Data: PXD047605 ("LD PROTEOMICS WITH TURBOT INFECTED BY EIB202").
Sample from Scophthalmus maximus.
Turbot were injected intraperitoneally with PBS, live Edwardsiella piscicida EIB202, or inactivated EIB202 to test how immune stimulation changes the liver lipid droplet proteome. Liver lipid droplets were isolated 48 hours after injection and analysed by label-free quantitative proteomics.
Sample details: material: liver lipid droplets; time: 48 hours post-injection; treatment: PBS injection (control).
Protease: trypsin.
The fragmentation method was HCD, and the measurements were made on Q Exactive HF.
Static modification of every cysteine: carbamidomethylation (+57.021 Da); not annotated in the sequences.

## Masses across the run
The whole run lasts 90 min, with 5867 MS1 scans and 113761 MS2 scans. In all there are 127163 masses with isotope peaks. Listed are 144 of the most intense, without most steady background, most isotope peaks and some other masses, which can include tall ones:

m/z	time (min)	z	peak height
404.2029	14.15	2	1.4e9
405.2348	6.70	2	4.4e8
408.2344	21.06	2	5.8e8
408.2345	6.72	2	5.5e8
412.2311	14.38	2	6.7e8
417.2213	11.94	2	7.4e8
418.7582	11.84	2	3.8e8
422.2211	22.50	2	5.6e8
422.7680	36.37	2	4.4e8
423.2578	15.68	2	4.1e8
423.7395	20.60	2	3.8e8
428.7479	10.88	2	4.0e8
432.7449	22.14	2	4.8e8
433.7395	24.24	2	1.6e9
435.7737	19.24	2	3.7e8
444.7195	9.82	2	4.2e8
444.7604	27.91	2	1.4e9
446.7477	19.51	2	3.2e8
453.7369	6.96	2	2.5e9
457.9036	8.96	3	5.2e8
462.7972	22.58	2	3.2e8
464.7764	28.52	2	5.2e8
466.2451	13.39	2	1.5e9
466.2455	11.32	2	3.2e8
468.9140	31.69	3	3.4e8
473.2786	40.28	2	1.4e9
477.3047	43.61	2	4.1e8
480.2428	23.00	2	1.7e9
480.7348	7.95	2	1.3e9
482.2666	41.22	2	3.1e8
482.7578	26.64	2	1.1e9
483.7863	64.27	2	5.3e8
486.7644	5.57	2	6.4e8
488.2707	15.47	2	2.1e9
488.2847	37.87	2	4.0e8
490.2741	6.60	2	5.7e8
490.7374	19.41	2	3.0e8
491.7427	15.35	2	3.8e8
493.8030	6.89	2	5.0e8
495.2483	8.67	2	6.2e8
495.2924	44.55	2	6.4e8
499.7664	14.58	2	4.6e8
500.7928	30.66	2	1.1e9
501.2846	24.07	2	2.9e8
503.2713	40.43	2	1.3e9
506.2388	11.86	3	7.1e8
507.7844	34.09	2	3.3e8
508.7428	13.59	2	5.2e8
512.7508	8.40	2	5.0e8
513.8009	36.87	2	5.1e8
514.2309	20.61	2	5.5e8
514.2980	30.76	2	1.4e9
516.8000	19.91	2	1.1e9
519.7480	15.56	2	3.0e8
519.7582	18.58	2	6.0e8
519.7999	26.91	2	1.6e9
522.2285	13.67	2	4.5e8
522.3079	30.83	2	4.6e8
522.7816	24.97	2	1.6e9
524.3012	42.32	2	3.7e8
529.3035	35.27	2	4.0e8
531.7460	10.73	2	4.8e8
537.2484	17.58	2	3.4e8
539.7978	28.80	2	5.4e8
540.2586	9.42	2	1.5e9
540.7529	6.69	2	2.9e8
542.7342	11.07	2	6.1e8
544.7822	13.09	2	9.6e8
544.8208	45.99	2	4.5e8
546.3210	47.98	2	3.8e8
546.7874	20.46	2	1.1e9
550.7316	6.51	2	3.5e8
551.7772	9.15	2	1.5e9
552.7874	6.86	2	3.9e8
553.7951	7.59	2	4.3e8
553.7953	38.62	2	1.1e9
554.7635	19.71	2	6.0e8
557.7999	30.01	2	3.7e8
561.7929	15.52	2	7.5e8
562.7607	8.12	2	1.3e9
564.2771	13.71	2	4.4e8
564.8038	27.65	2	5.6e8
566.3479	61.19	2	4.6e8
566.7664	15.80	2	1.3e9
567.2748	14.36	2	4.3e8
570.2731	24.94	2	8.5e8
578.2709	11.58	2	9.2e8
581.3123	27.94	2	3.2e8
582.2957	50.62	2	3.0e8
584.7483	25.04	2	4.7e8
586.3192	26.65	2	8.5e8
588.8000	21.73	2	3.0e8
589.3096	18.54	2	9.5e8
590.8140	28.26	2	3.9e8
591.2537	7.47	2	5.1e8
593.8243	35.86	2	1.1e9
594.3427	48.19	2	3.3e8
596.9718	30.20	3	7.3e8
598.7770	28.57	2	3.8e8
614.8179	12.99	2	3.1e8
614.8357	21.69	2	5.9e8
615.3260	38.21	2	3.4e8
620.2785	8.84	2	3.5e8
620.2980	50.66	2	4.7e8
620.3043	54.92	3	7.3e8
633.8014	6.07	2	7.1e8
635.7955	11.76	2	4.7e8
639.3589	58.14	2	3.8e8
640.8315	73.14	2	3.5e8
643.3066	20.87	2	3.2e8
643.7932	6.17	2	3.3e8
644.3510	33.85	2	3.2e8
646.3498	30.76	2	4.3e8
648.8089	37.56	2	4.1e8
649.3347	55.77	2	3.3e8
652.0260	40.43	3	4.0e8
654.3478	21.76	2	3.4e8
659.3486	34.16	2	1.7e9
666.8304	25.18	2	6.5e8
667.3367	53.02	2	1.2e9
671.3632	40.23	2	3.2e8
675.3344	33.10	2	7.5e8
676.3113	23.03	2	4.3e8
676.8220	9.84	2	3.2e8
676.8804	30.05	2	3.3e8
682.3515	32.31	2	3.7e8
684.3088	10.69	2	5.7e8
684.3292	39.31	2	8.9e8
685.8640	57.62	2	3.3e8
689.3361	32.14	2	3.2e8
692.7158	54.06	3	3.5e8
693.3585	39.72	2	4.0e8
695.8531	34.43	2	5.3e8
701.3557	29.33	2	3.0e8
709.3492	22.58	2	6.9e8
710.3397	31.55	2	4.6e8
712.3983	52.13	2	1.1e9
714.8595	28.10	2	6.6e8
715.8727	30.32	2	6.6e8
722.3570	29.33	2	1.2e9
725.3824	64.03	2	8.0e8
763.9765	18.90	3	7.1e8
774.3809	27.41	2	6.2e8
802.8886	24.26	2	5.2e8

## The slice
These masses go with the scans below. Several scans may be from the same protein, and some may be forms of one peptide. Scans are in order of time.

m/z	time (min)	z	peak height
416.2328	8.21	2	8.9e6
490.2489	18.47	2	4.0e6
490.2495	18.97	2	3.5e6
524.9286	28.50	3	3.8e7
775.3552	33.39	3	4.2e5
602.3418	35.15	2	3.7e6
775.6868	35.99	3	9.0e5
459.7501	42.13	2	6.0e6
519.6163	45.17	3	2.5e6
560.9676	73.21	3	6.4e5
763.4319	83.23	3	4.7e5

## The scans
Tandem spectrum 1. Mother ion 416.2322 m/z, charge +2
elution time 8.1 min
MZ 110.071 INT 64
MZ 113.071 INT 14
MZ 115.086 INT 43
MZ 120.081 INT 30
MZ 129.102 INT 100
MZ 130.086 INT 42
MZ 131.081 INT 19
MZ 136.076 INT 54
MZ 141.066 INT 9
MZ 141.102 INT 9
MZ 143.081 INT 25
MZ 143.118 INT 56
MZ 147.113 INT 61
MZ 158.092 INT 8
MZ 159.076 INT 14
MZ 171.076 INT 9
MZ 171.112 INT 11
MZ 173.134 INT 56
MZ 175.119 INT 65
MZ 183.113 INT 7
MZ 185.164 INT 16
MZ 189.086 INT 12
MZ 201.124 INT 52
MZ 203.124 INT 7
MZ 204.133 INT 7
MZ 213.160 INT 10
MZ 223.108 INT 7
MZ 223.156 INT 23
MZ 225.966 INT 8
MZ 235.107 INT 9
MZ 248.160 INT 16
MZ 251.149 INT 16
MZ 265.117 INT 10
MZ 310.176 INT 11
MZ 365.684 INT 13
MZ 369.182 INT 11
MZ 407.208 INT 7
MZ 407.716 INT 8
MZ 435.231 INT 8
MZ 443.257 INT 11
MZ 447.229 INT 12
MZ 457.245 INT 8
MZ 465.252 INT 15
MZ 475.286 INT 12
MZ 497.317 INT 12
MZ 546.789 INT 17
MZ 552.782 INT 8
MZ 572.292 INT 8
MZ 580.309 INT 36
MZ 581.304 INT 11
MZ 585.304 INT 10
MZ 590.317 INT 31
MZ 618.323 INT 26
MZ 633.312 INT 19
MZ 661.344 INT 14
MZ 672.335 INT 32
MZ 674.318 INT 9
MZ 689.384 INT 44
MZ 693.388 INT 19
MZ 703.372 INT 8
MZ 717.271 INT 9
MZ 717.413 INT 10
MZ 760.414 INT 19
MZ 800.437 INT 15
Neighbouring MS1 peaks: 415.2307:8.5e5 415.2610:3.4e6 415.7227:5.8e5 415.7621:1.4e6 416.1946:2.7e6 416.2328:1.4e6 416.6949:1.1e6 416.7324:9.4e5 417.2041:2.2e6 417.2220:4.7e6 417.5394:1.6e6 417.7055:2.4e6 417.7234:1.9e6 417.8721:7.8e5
Fragment matches: 147.11 is y1, 248.16 is y2, 475.29 is y4, 590.32 is y5, 689.38 is y6, 760.41 is y7, 143.08 is b2, 129.10 is y1-H2O, 130.09 is y1-NH3, 115.09 is a2, 407.72 is precursor-NH3++
Sequence: AAVDNLTK, probability 0.99
From: Peroxisomal trans-2-enoyl-CoA reductase (F2P81_000947, A0A6A4TVZ2)

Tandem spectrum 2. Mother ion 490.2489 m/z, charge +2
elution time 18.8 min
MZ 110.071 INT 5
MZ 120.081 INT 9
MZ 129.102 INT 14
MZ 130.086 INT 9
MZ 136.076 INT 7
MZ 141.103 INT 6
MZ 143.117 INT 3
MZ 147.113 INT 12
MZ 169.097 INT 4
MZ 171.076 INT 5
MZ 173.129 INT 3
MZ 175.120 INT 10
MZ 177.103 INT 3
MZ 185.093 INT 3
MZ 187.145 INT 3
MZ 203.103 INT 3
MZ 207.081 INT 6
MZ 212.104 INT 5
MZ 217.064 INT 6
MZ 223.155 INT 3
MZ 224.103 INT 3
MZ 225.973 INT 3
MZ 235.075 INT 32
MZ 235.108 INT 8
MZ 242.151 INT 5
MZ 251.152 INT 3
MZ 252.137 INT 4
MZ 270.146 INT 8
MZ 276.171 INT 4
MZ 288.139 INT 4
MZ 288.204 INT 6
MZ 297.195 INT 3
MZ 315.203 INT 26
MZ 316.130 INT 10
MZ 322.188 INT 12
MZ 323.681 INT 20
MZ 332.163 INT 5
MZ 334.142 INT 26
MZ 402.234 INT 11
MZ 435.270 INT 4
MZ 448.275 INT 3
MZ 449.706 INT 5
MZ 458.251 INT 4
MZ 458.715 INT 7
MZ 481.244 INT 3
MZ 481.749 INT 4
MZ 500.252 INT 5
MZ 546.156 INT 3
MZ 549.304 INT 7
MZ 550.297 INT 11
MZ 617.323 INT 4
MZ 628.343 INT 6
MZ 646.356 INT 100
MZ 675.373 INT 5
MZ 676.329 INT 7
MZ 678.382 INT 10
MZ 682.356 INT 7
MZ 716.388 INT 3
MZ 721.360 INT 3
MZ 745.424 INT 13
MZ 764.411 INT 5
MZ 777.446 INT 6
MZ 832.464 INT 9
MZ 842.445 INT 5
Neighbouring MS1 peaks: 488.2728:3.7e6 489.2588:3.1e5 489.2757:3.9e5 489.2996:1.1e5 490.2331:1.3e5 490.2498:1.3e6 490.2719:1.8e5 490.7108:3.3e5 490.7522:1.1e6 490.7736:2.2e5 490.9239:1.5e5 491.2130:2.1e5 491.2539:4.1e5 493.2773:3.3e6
Fragment matches: 147.11 is y1, 315.20 is y3, 402.23 is y4, 549.30 is y5, 646.36 is y6, 323.68 is y6++, 745.42 is y7, 832.46 is y8, 235.08 is b2, 334.14 is b3, 129.10 is y1-H2O, 130.09 is y1-NH3, 628.34 is y6-H2O, 171.08 is b2-CH4SO, 217.06 is b2-H2O, 270.15 is b3-CH4SO, 316.13 is b3-H2O, 207.08 is a2, 458.25 is precursor-CH4SO++, 481.24 is precursor-H2O++, 141.10 is internal PA-CO, 169.10 is internal PA, 185.09 is internal SP, 235.11 is internal FS, 332.16 is internal PFS, 500.25 is internal PFSPA, 120.08 is Imm-F, 481.75 is precursor-H2O++ 13C
Sequence: M[Oxidation]SVPFSPAK, probability 0.99
From: Peroxisomal trans-2-enoyl-CoA reductase (F2P81_000947, A0A6A4TVZ2)

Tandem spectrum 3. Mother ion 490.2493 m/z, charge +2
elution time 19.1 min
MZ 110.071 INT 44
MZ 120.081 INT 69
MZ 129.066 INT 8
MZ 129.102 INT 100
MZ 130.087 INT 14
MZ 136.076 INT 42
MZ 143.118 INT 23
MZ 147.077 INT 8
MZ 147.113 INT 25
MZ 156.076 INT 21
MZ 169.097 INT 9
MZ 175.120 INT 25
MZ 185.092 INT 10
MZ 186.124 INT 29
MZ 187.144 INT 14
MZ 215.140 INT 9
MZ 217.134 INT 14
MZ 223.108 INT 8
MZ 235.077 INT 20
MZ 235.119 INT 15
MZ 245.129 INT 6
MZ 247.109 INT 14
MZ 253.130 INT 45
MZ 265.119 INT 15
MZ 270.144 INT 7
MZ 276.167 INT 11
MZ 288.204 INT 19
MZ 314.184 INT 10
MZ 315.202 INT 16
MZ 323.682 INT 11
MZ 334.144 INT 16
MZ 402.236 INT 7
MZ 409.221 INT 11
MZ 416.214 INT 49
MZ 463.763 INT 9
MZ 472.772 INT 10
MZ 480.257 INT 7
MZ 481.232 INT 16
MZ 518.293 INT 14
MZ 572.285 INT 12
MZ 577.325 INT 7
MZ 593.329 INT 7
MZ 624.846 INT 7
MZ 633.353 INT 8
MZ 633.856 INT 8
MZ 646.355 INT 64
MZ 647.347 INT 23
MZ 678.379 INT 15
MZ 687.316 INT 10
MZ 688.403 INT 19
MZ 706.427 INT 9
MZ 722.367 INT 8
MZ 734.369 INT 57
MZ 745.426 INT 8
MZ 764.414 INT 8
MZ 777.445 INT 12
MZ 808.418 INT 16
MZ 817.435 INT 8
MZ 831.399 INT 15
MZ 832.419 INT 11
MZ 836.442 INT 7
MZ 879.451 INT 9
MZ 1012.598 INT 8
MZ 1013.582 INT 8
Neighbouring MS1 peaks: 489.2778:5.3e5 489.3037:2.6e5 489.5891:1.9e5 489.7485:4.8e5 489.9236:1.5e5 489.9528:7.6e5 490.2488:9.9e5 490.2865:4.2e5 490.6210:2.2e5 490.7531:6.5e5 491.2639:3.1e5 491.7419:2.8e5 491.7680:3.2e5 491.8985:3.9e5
The same precursor as scan 2 and at about the same time. The peaks in common include that scan's b2, b3, y1, y3, y4, y6, y6++ and y7.
Fragment matches: 147.11 is y1, 315.20 is y3, 402.24 is y4, 646.36 is y6, 323.68 is y6++, 745.43 is y7, 235.08 is b2, 334.14 is b3, 129.10 is y1-H2O, 130.09 is y1-NH3, 270.14 is b3-CH4SO, 120.08 is Imm-F
Sequence: M[Oxidation]SVPFSPAK, probability 0.98
From: Peroxisomal trans-2-enoyl-CoA reductase (F2P81_000947, A0A6A4TVZ2)

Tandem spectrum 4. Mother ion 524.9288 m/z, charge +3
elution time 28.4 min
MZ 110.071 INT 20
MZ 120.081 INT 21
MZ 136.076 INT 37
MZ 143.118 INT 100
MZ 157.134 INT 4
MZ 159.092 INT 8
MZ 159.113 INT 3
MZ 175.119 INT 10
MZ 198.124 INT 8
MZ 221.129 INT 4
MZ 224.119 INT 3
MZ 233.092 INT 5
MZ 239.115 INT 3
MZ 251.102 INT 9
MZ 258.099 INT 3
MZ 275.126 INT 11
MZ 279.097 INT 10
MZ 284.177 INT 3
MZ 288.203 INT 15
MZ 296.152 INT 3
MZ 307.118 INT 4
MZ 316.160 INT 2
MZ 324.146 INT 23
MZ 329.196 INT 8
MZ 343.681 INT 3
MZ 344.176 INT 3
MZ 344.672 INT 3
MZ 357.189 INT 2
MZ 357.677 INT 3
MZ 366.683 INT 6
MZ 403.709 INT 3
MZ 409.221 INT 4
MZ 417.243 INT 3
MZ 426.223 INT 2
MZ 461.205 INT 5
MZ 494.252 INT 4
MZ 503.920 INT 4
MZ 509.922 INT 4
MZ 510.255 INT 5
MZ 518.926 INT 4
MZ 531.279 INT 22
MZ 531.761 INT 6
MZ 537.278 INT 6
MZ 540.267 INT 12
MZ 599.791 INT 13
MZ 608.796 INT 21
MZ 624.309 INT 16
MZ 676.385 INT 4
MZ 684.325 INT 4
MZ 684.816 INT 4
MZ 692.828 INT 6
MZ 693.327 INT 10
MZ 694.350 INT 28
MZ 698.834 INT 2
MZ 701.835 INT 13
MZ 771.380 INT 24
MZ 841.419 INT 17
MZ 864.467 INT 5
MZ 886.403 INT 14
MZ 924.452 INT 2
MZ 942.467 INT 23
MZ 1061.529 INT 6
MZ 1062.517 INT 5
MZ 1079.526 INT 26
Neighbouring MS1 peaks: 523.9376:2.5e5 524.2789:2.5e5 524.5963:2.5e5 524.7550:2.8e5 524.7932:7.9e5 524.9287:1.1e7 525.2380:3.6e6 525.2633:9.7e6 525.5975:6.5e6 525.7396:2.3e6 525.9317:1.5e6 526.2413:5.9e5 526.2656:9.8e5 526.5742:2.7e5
Fragment matches: no ion series assigned
Sequence: unknown
A peptide near this m/z would explain some peaks: YDFSQSFR, charge 2, m/z 525.24; its peaks: 175.12 is y1, 279.10 is b2, 409.22 is y3, 537.28 is y4, 624.31 is y5, 771.38 is y6, 886.40 is y7

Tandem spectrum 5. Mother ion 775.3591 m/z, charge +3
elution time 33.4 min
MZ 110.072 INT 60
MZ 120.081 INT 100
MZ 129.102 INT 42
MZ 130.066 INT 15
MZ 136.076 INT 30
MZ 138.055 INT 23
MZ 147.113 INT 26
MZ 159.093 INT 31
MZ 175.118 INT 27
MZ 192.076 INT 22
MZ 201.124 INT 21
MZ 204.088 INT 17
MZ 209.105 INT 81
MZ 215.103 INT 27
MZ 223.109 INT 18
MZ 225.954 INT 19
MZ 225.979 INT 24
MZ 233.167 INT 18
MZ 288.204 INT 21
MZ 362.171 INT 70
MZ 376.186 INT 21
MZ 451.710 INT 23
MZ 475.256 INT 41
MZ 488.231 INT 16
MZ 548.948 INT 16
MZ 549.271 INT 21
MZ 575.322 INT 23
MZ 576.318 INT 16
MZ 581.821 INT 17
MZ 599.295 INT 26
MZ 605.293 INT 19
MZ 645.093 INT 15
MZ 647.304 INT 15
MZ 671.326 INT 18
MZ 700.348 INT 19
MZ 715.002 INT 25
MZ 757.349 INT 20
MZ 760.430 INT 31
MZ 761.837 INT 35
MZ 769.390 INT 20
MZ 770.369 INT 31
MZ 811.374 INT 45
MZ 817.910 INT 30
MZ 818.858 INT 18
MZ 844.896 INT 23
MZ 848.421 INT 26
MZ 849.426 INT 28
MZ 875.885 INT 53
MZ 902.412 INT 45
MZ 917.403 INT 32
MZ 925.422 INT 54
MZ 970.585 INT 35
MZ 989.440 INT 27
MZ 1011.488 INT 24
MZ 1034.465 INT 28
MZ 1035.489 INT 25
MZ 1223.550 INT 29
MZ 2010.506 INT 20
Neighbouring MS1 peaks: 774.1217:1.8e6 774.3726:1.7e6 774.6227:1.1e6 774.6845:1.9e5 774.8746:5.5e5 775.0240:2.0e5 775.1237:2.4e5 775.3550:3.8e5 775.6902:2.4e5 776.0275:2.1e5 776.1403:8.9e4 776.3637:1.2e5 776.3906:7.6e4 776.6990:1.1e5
Fragment matches: 147.11 is y1, 902.41 is y8, 451.71 is y8++, 989.44 is y9, 1223.55 is y11, 761.84 is y15++, 818.86 is y16++, 875.89 is y17++, 925.42 is y18++, 215.10 is b2, 362.17 is b3, 475.26 is b4, 129.10 is y1-H2O, 376.19 is internal DFL, 110.07 is Imm-H, 120.08 is Imm-F
Sequence: VDFLVNNGGGQFSSPAEHM[Oxidation]SSK, probability 0.90
From: Peroxisomal trans-2-enoyl-CoA reductase (F2P81_000947, A0A6A4TVZ2)

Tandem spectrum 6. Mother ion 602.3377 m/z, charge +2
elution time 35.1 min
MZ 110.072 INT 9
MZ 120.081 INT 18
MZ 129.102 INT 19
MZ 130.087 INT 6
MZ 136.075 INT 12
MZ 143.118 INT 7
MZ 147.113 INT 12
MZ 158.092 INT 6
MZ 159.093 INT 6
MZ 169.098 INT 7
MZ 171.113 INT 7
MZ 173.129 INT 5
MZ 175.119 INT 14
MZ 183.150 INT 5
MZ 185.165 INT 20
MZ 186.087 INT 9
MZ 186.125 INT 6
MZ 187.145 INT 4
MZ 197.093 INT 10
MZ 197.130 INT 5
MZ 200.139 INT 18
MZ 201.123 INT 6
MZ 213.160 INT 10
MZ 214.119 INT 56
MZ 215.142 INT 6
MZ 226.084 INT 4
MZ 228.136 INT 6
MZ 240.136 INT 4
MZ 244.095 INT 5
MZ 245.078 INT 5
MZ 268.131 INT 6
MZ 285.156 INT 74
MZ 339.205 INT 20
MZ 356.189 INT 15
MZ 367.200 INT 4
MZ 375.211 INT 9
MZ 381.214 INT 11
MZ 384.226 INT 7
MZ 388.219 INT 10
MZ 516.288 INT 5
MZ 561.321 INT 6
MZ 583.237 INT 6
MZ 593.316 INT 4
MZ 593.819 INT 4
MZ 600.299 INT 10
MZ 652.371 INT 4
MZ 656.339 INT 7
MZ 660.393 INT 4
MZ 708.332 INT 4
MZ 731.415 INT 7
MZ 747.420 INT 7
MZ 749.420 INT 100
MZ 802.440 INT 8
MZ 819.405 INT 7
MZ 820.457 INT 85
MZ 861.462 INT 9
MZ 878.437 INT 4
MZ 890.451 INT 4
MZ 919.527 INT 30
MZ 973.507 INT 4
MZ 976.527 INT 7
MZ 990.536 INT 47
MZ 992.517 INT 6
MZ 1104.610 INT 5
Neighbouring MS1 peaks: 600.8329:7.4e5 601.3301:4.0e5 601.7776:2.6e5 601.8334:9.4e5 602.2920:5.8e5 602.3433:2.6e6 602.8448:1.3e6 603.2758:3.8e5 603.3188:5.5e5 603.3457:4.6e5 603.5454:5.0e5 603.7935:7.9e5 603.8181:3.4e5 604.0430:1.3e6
Fragment matches: 147.11 is y1, 381.21 is y3, 652.37 is y6, 749.42 is y7, 375.21 is y7++, 820.46 is y8, 919.53 is y9, 1104.61 is y11, 214.12 is b2, 285.16 is b3, 384.23 is b4, 129.10 is y1-H2O, 130.09 is y1-NH3, 731.42 is y7-H2O, 802.44 is y8-H2O, 197.09 is b2-NH3, 268.13 is b3-NH3, 367.20 is b4-NH3, 186.13 is a2, 143.12 is internal AV-CO, 158.09 is internal NA-CO, 169.10 is internal AP, 171.11 is internal AV, 186.09 is internal NA, 339.21 is internal AVAP, 120.08 is Imm-F
Sequence: VNAVAPGTIFSK, probability 0.99
From: Peroxisomal trans-2-enoyl-CoA reductase (F2P81_000947, A0A6A4TVZ2)

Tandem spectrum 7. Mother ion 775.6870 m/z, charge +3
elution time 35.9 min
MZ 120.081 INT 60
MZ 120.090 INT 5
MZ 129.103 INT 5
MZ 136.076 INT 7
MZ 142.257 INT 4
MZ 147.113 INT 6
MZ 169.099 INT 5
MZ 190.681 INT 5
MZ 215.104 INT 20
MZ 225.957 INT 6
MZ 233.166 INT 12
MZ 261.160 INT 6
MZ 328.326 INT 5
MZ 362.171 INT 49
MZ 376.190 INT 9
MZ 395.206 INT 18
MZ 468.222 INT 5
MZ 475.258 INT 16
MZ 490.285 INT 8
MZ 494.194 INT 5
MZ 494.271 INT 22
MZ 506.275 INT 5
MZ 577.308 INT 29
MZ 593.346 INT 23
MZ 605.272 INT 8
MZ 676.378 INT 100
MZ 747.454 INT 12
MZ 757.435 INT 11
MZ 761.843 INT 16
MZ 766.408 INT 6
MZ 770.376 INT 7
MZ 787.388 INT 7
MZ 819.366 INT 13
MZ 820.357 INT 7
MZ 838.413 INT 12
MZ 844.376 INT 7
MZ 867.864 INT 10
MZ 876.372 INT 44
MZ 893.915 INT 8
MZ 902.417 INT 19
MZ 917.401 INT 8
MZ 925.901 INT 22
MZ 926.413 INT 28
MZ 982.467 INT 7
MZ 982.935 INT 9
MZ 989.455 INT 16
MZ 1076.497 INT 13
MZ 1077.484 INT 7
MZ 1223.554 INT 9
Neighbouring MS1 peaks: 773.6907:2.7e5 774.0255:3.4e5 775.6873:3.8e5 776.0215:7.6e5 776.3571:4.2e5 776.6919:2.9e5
Relative to scan 5, the neutral mass is about 0.98 Da heavier. Shared peaks include scan 5's b2, b3, b4, y1, y8, y9, y11 and y15++. Moved by the same mass, divided by the ion's charge: scan 5's y16++ to 819.37, y17++ to 876.37, y18++ to 925.90.
Fragment matches: 147.11 is y1, 468.22 is y4, 605.27 is y5, 902.42 is y8, 989.46 is y9, 1223.55 is y11, 761.84 is y15++, 819.37 is y16++, 876.37 is y17++, 925.90 is y18++, 982.47 is y19++, 215.10 is b2, 362.17 is b3, 475.26 is b4, 129.10 is y1-H2O, 838.41 is y8-CH4SO, 844.38 is y17-CH4SO++, 867.86 is y17-NH3++, 893.92 is y18-CH4SO++, 917.40 is y18-NH3++, 169.10 is internal PA, 233.17 is internal FL-CO, 261.16 is internal FL, 376.19 is internal DFL, 120.08 is Imm-F
Sequence: VDFLVNN[Deamidated]GGGQFSSPAEHM[Oxidation]SSK, probability 0.85
From: Peroxisomal trans-2-enoyl-CoA reductase (F2P81_000947, A0A6A4TVZ2)

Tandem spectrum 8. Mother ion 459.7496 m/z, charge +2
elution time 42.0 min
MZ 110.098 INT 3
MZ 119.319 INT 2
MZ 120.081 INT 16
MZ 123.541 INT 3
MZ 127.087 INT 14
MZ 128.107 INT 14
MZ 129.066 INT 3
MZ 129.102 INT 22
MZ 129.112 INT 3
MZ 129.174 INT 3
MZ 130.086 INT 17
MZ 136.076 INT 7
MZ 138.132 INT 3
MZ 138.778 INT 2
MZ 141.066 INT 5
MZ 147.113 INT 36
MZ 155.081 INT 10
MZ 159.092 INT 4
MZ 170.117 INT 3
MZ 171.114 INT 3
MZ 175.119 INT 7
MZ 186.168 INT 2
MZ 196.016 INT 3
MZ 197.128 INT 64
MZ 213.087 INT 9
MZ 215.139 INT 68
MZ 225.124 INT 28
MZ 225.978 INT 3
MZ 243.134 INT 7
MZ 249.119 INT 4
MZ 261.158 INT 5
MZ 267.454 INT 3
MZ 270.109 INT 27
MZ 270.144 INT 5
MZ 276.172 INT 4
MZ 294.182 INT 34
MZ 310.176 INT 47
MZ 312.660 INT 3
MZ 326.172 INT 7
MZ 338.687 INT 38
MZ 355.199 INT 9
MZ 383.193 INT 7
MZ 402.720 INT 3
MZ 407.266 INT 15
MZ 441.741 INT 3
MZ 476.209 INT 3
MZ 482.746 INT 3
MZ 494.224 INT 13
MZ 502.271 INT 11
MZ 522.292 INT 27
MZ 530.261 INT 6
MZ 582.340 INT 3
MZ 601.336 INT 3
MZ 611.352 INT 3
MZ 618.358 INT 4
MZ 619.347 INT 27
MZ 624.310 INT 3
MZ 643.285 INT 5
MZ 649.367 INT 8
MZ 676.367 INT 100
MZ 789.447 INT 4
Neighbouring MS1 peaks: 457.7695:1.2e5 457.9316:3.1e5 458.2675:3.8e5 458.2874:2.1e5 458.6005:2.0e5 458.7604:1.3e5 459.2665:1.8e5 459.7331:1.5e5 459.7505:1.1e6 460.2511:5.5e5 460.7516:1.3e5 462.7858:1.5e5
Fragment matches: 147.11 is y1, 294.18 is y2, 407.27 is y3, 522.29 is y4, 619.35 is y5, 310.18 is y5++, 676.37 is y6, 338.69 is y6++, 789.45 is y7, 243.13 is b2, 129.10 is y1-H2O, 130.09 is y1-NH3, 276.17 is y2-H2O, 601.34 is y5-H2O, 225.12 is b2-H2O, 494.22 is b5-H2O, 215.14 is a2, 127.09 is internal GP-CO, 155.08 is internal GP, 171.11 is internal LG, 213.09 is internal PD, 261.16 is internal LF, 270.11 is internal GPD, 326.17 is internal PDL, 383.19 is internal LGPD, 120.08 is Imm-F
Sequence: ELGPDLFK, probability 0.99
From: Peroxisomal trans-2-enoyl-CoA reductase (F2P81_000947, A0A6A4TVZ2)

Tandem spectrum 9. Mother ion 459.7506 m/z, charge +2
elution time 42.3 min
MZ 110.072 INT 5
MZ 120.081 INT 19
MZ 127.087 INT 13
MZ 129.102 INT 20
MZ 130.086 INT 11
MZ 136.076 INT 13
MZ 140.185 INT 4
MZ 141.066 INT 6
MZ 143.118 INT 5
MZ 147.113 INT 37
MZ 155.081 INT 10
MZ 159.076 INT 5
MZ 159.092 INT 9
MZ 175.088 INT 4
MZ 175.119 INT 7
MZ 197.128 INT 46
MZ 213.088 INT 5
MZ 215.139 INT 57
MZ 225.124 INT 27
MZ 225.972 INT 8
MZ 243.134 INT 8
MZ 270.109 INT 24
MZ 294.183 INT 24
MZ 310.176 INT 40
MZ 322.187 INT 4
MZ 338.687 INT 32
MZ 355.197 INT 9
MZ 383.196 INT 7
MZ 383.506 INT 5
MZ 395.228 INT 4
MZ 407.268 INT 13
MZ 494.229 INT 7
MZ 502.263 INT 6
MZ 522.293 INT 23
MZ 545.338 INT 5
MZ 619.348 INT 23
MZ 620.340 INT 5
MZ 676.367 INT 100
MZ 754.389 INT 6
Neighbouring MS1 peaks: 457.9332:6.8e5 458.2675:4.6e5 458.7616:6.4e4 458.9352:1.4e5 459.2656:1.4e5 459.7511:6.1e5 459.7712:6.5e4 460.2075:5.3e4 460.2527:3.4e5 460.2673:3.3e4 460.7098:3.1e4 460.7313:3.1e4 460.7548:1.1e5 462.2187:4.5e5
The same precursor as scan 8 and at about the same time. Shared peaks include scan 8's y1, y2, y3, y4, y5, y5++, y6 and y6++.
Fragment matches: 147.11 is y1, 294.18 is y2, 407.27 is y3, 522.29 is y4, 619.35 is y5, 310.18 is y5++, 676.37 is y6, 338.69 is y6++, 395.23 is y7++, 243.13 is b2, 129.10 is y1-H2O, 130.09 is y1-NH3, 225.12 is b2-H2O, 494.23 is b5-H2O, 215.14 is a2, 127.09 is internal GP-CO, 155.08 is internal GP, 213.09 is internal PD, 270.11 is internal GPD, 383.20 is internal LGPD, 120.08 is Imm-F
Sequence: ELGPDLFK, probability 0.99
From: Peroxisomal trans-2-enoyl-CoA reductase (F2P81_000947, A0A6A4TVZ2)

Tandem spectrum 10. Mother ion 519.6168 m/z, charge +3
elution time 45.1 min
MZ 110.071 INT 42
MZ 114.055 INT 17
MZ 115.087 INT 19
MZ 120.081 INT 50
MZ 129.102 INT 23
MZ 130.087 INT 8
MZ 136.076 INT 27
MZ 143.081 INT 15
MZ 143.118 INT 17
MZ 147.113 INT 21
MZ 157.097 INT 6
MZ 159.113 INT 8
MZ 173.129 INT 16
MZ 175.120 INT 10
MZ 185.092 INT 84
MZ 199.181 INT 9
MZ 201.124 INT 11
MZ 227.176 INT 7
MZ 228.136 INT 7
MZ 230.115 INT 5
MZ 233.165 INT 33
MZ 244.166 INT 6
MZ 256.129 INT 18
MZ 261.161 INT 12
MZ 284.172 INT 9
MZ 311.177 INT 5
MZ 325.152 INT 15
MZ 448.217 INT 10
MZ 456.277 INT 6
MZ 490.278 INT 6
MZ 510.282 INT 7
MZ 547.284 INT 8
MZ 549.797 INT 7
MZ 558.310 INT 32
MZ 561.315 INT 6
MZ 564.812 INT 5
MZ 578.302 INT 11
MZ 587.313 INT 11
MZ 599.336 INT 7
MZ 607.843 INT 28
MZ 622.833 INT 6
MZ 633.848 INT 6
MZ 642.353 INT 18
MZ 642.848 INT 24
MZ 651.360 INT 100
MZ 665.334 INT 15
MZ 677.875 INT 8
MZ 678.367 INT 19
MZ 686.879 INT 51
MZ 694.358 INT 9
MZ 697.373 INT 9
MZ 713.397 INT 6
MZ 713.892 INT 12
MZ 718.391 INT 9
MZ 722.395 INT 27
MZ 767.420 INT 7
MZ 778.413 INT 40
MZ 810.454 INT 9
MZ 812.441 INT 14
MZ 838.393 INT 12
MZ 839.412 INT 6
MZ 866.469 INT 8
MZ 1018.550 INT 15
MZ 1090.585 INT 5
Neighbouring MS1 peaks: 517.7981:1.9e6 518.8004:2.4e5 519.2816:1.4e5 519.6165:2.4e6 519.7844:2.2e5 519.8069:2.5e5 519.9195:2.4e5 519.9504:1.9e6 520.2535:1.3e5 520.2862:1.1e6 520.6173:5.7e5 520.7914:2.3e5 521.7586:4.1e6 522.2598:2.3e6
Fragment matches: 147.11 is y1, 284.17 is y2, 812.44 is y7, 558.31 is y9++, 607.84 is y10++, 651.36 is y11++, 686.88 is y12++, 722.40 is y13++, 114.06 is b1, 185.09 is b2, 256.13 is b3, 129.10 is y1-H2O, 130.09 is y1-NH3, 549.80 is y9-NH3++, 599.34 is y10-NH3++, 642.35 is y11-H2O++, 642.85 is y11-NH3++, 677.88 is y12-H2O++, 678.37 is y12-NH3++, 713.40 is y13-H2O++, 325.15 is b4-H2O, 157.10 is a2, 228.14 is a3, 115.09 is internal AA-CO, 143.08 is internal AA, 230.12 is internal AAS, 233.17 is internal LF-CO, 261.16 is internal LF, 490.28 is internal SVFR, 110.07 is Imm-H, 120.08 is Imm-F
Sequence: [Acetyl]-AAASVFRPGLFNHK, probability 0.99
From: Peroxisomal trans-2-enoyl-CoA reductase (F2P81_000947, A0A6A4TVZ2)

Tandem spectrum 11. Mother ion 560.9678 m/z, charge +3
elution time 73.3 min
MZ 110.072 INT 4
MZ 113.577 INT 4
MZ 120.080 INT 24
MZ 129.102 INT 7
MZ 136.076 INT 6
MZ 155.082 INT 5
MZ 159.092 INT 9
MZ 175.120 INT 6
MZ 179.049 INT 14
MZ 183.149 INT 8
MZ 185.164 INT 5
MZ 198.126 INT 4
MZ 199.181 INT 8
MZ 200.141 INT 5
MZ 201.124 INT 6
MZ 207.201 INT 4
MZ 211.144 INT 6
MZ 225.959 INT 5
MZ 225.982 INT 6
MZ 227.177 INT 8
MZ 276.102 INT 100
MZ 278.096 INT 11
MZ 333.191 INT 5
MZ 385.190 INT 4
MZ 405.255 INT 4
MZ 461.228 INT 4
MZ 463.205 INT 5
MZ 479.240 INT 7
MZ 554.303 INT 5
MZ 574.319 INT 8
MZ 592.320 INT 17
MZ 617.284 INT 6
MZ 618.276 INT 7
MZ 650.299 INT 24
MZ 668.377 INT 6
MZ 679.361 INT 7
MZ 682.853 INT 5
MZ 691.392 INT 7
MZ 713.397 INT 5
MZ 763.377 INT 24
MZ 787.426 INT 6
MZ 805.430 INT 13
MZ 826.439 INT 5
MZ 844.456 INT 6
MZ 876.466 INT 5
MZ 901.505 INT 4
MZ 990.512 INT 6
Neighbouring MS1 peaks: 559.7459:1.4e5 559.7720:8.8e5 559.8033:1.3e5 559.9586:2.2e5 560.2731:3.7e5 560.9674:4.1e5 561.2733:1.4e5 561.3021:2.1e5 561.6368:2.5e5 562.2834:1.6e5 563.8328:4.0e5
Fragment matches: 333.19 is y2, 650.30 is y5, 763.38 is y6, 876.47 is y7, 990.51 is y8, 479.24 is b5, 592.32 is b6, 691.39 is b7, 805.43 is b8, 129.10 is y1-H2O, 461.23 is b5-H2O, 574.32 is b6-H2O, 787.43 is b8-H2O, 901.51 is b9-NH3, 110.07 is Imm-H, 159.09 is Imm-W
Sequence: QHGGVIVNIIADMWK, probability 0.99
From: Peroxisomal trans-2-enoyl-CoA reductase (F2P81_000947, A0A6A4TVZ2)

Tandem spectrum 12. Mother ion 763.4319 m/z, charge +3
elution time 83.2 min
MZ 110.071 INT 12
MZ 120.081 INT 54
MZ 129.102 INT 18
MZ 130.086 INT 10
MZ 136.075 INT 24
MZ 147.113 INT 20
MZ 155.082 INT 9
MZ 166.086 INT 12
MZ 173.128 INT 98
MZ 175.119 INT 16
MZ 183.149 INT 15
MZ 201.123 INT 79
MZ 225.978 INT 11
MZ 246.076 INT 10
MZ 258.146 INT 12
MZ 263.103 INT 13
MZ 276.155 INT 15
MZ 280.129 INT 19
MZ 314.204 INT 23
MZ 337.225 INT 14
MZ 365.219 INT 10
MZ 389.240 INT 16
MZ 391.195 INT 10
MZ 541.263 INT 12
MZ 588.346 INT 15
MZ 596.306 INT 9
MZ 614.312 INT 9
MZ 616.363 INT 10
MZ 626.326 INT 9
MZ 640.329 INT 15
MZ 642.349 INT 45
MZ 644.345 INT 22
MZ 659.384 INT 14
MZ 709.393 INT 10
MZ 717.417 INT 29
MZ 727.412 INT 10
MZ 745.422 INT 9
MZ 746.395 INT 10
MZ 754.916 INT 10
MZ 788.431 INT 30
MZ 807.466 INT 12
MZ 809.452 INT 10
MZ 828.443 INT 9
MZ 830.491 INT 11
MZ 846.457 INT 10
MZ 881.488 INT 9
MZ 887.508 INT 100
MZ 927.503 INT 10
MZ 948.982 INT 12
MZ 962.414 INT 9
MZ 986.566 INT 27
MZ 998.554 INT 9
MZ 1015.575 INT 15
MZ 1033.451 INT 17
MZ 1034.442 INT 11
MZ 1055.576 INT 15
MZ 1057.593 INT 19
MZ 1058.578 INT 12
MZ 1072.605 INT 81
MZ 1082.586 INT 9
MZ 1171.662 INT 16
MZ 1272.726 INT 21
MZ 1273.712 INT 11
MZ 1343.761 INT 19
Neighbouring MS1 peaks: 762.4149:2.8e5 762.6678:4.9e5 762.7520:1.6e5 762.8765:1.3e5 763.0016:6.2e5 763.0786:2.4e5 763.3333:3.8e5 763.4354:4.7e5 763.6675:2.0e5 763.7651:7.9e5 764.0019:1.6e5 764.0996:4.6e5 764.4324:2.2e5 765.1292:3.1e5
Fragment matches: 147.11 is y1, 276.16 is y2, 389.24 is y3, 616.36 is y5, 717.42 is y6, 830.49 is y7, 887.51 is y8, 1015.58 is y9, 1072.61 is y10, 1171.66 is y11, 1272.73 is y12, 1343.76 is y13, 201.12 is b2, 314.20 is b3, 745.42 is b8, 846.46 is b9, 1273.71 is b14, 129.10 is y1-H2O, 130.09 is y1-NH3, 258.15 is y2-H2O, 1055.58 is y10-NH3, 727.41 is b8-H2O, 828.44 is b9-H2O, 927.50 is b10-H2O, 998.55 is b11-H2O, 173.13 is a2
Sequence: SILSTATATVATVGQGLTQVIEK, probability 0.99
From: Family with sequence similarity 114 member A2 (FAM114A2, A0A8D3ADX7)

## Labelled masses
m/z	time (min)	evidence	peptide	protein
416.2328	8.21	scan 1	AAVDNLTK	Peroxisomal trans-2-enoyl-CoA reductase (A0A6A4TVZ2)
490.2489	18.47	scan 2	M[Oxidation]SVPFSPAK	Peroxisomal trans-2-enoyl-CoA reductase (A0A6A4TVZ2)
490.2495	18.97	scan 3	M[Oxidation]SVPFSPAK	Peroxisomal trans-2-enoyl-CoA reductase (A0A6A4TVZ2)
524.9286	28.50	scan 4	unassigned	-
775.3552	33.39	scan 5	VDFLVNNGGGQFSSPAEHM[Oxidation]SSK	Peroxisomal trans-2-enoyl-CoA reductase (A0A6A4TVZ2)
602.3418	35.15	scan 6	VNAVAPGTIFSK	Peroxisomal trans-2-enoyl-CoA reductase (A0A6A4TVZ2)
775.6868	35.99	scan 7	VDFLVNN[Deamidated]GGGQFSSPAEHM[Oxidation]SSK	Peroxisomal trans-2-enoyl-CoA reductase (A0A6A4TVZ2)
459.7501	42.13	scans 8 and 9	ELGPDLFK	Peroxisomal trans-2-enoyl-CoA reductase (A0A6A4TVZ2)
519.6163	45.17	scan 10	[Acetyl]-AAASVFRPGLFNHK	Peroxisomal trans-2-enoyl-CoA reductase (A0A6A4TVZ2)
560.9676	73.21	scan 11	QHGGVIVNIIADMWK	Peroxisomal trans-2-enoyl-CoA reductase (A0A6A4TVZ2)
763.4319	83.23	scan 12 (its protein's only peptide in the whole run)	SILSTATATVATVGQGLTQVIEK	FAM114A2 (rests on one peptide)

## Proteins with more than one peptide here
- Scans 1, 2, 3, 5, 6, 7, 8, 9, 10 and 11: 7 peptides of Peroxisomal trans-2-enoyl-CoA reductase (F2P81_000947, A0A6A4TVZ2). These scans cover residues 104-117, 199-220, 247-261, 274-281, 294-305 and 313-329 of its 405 residues.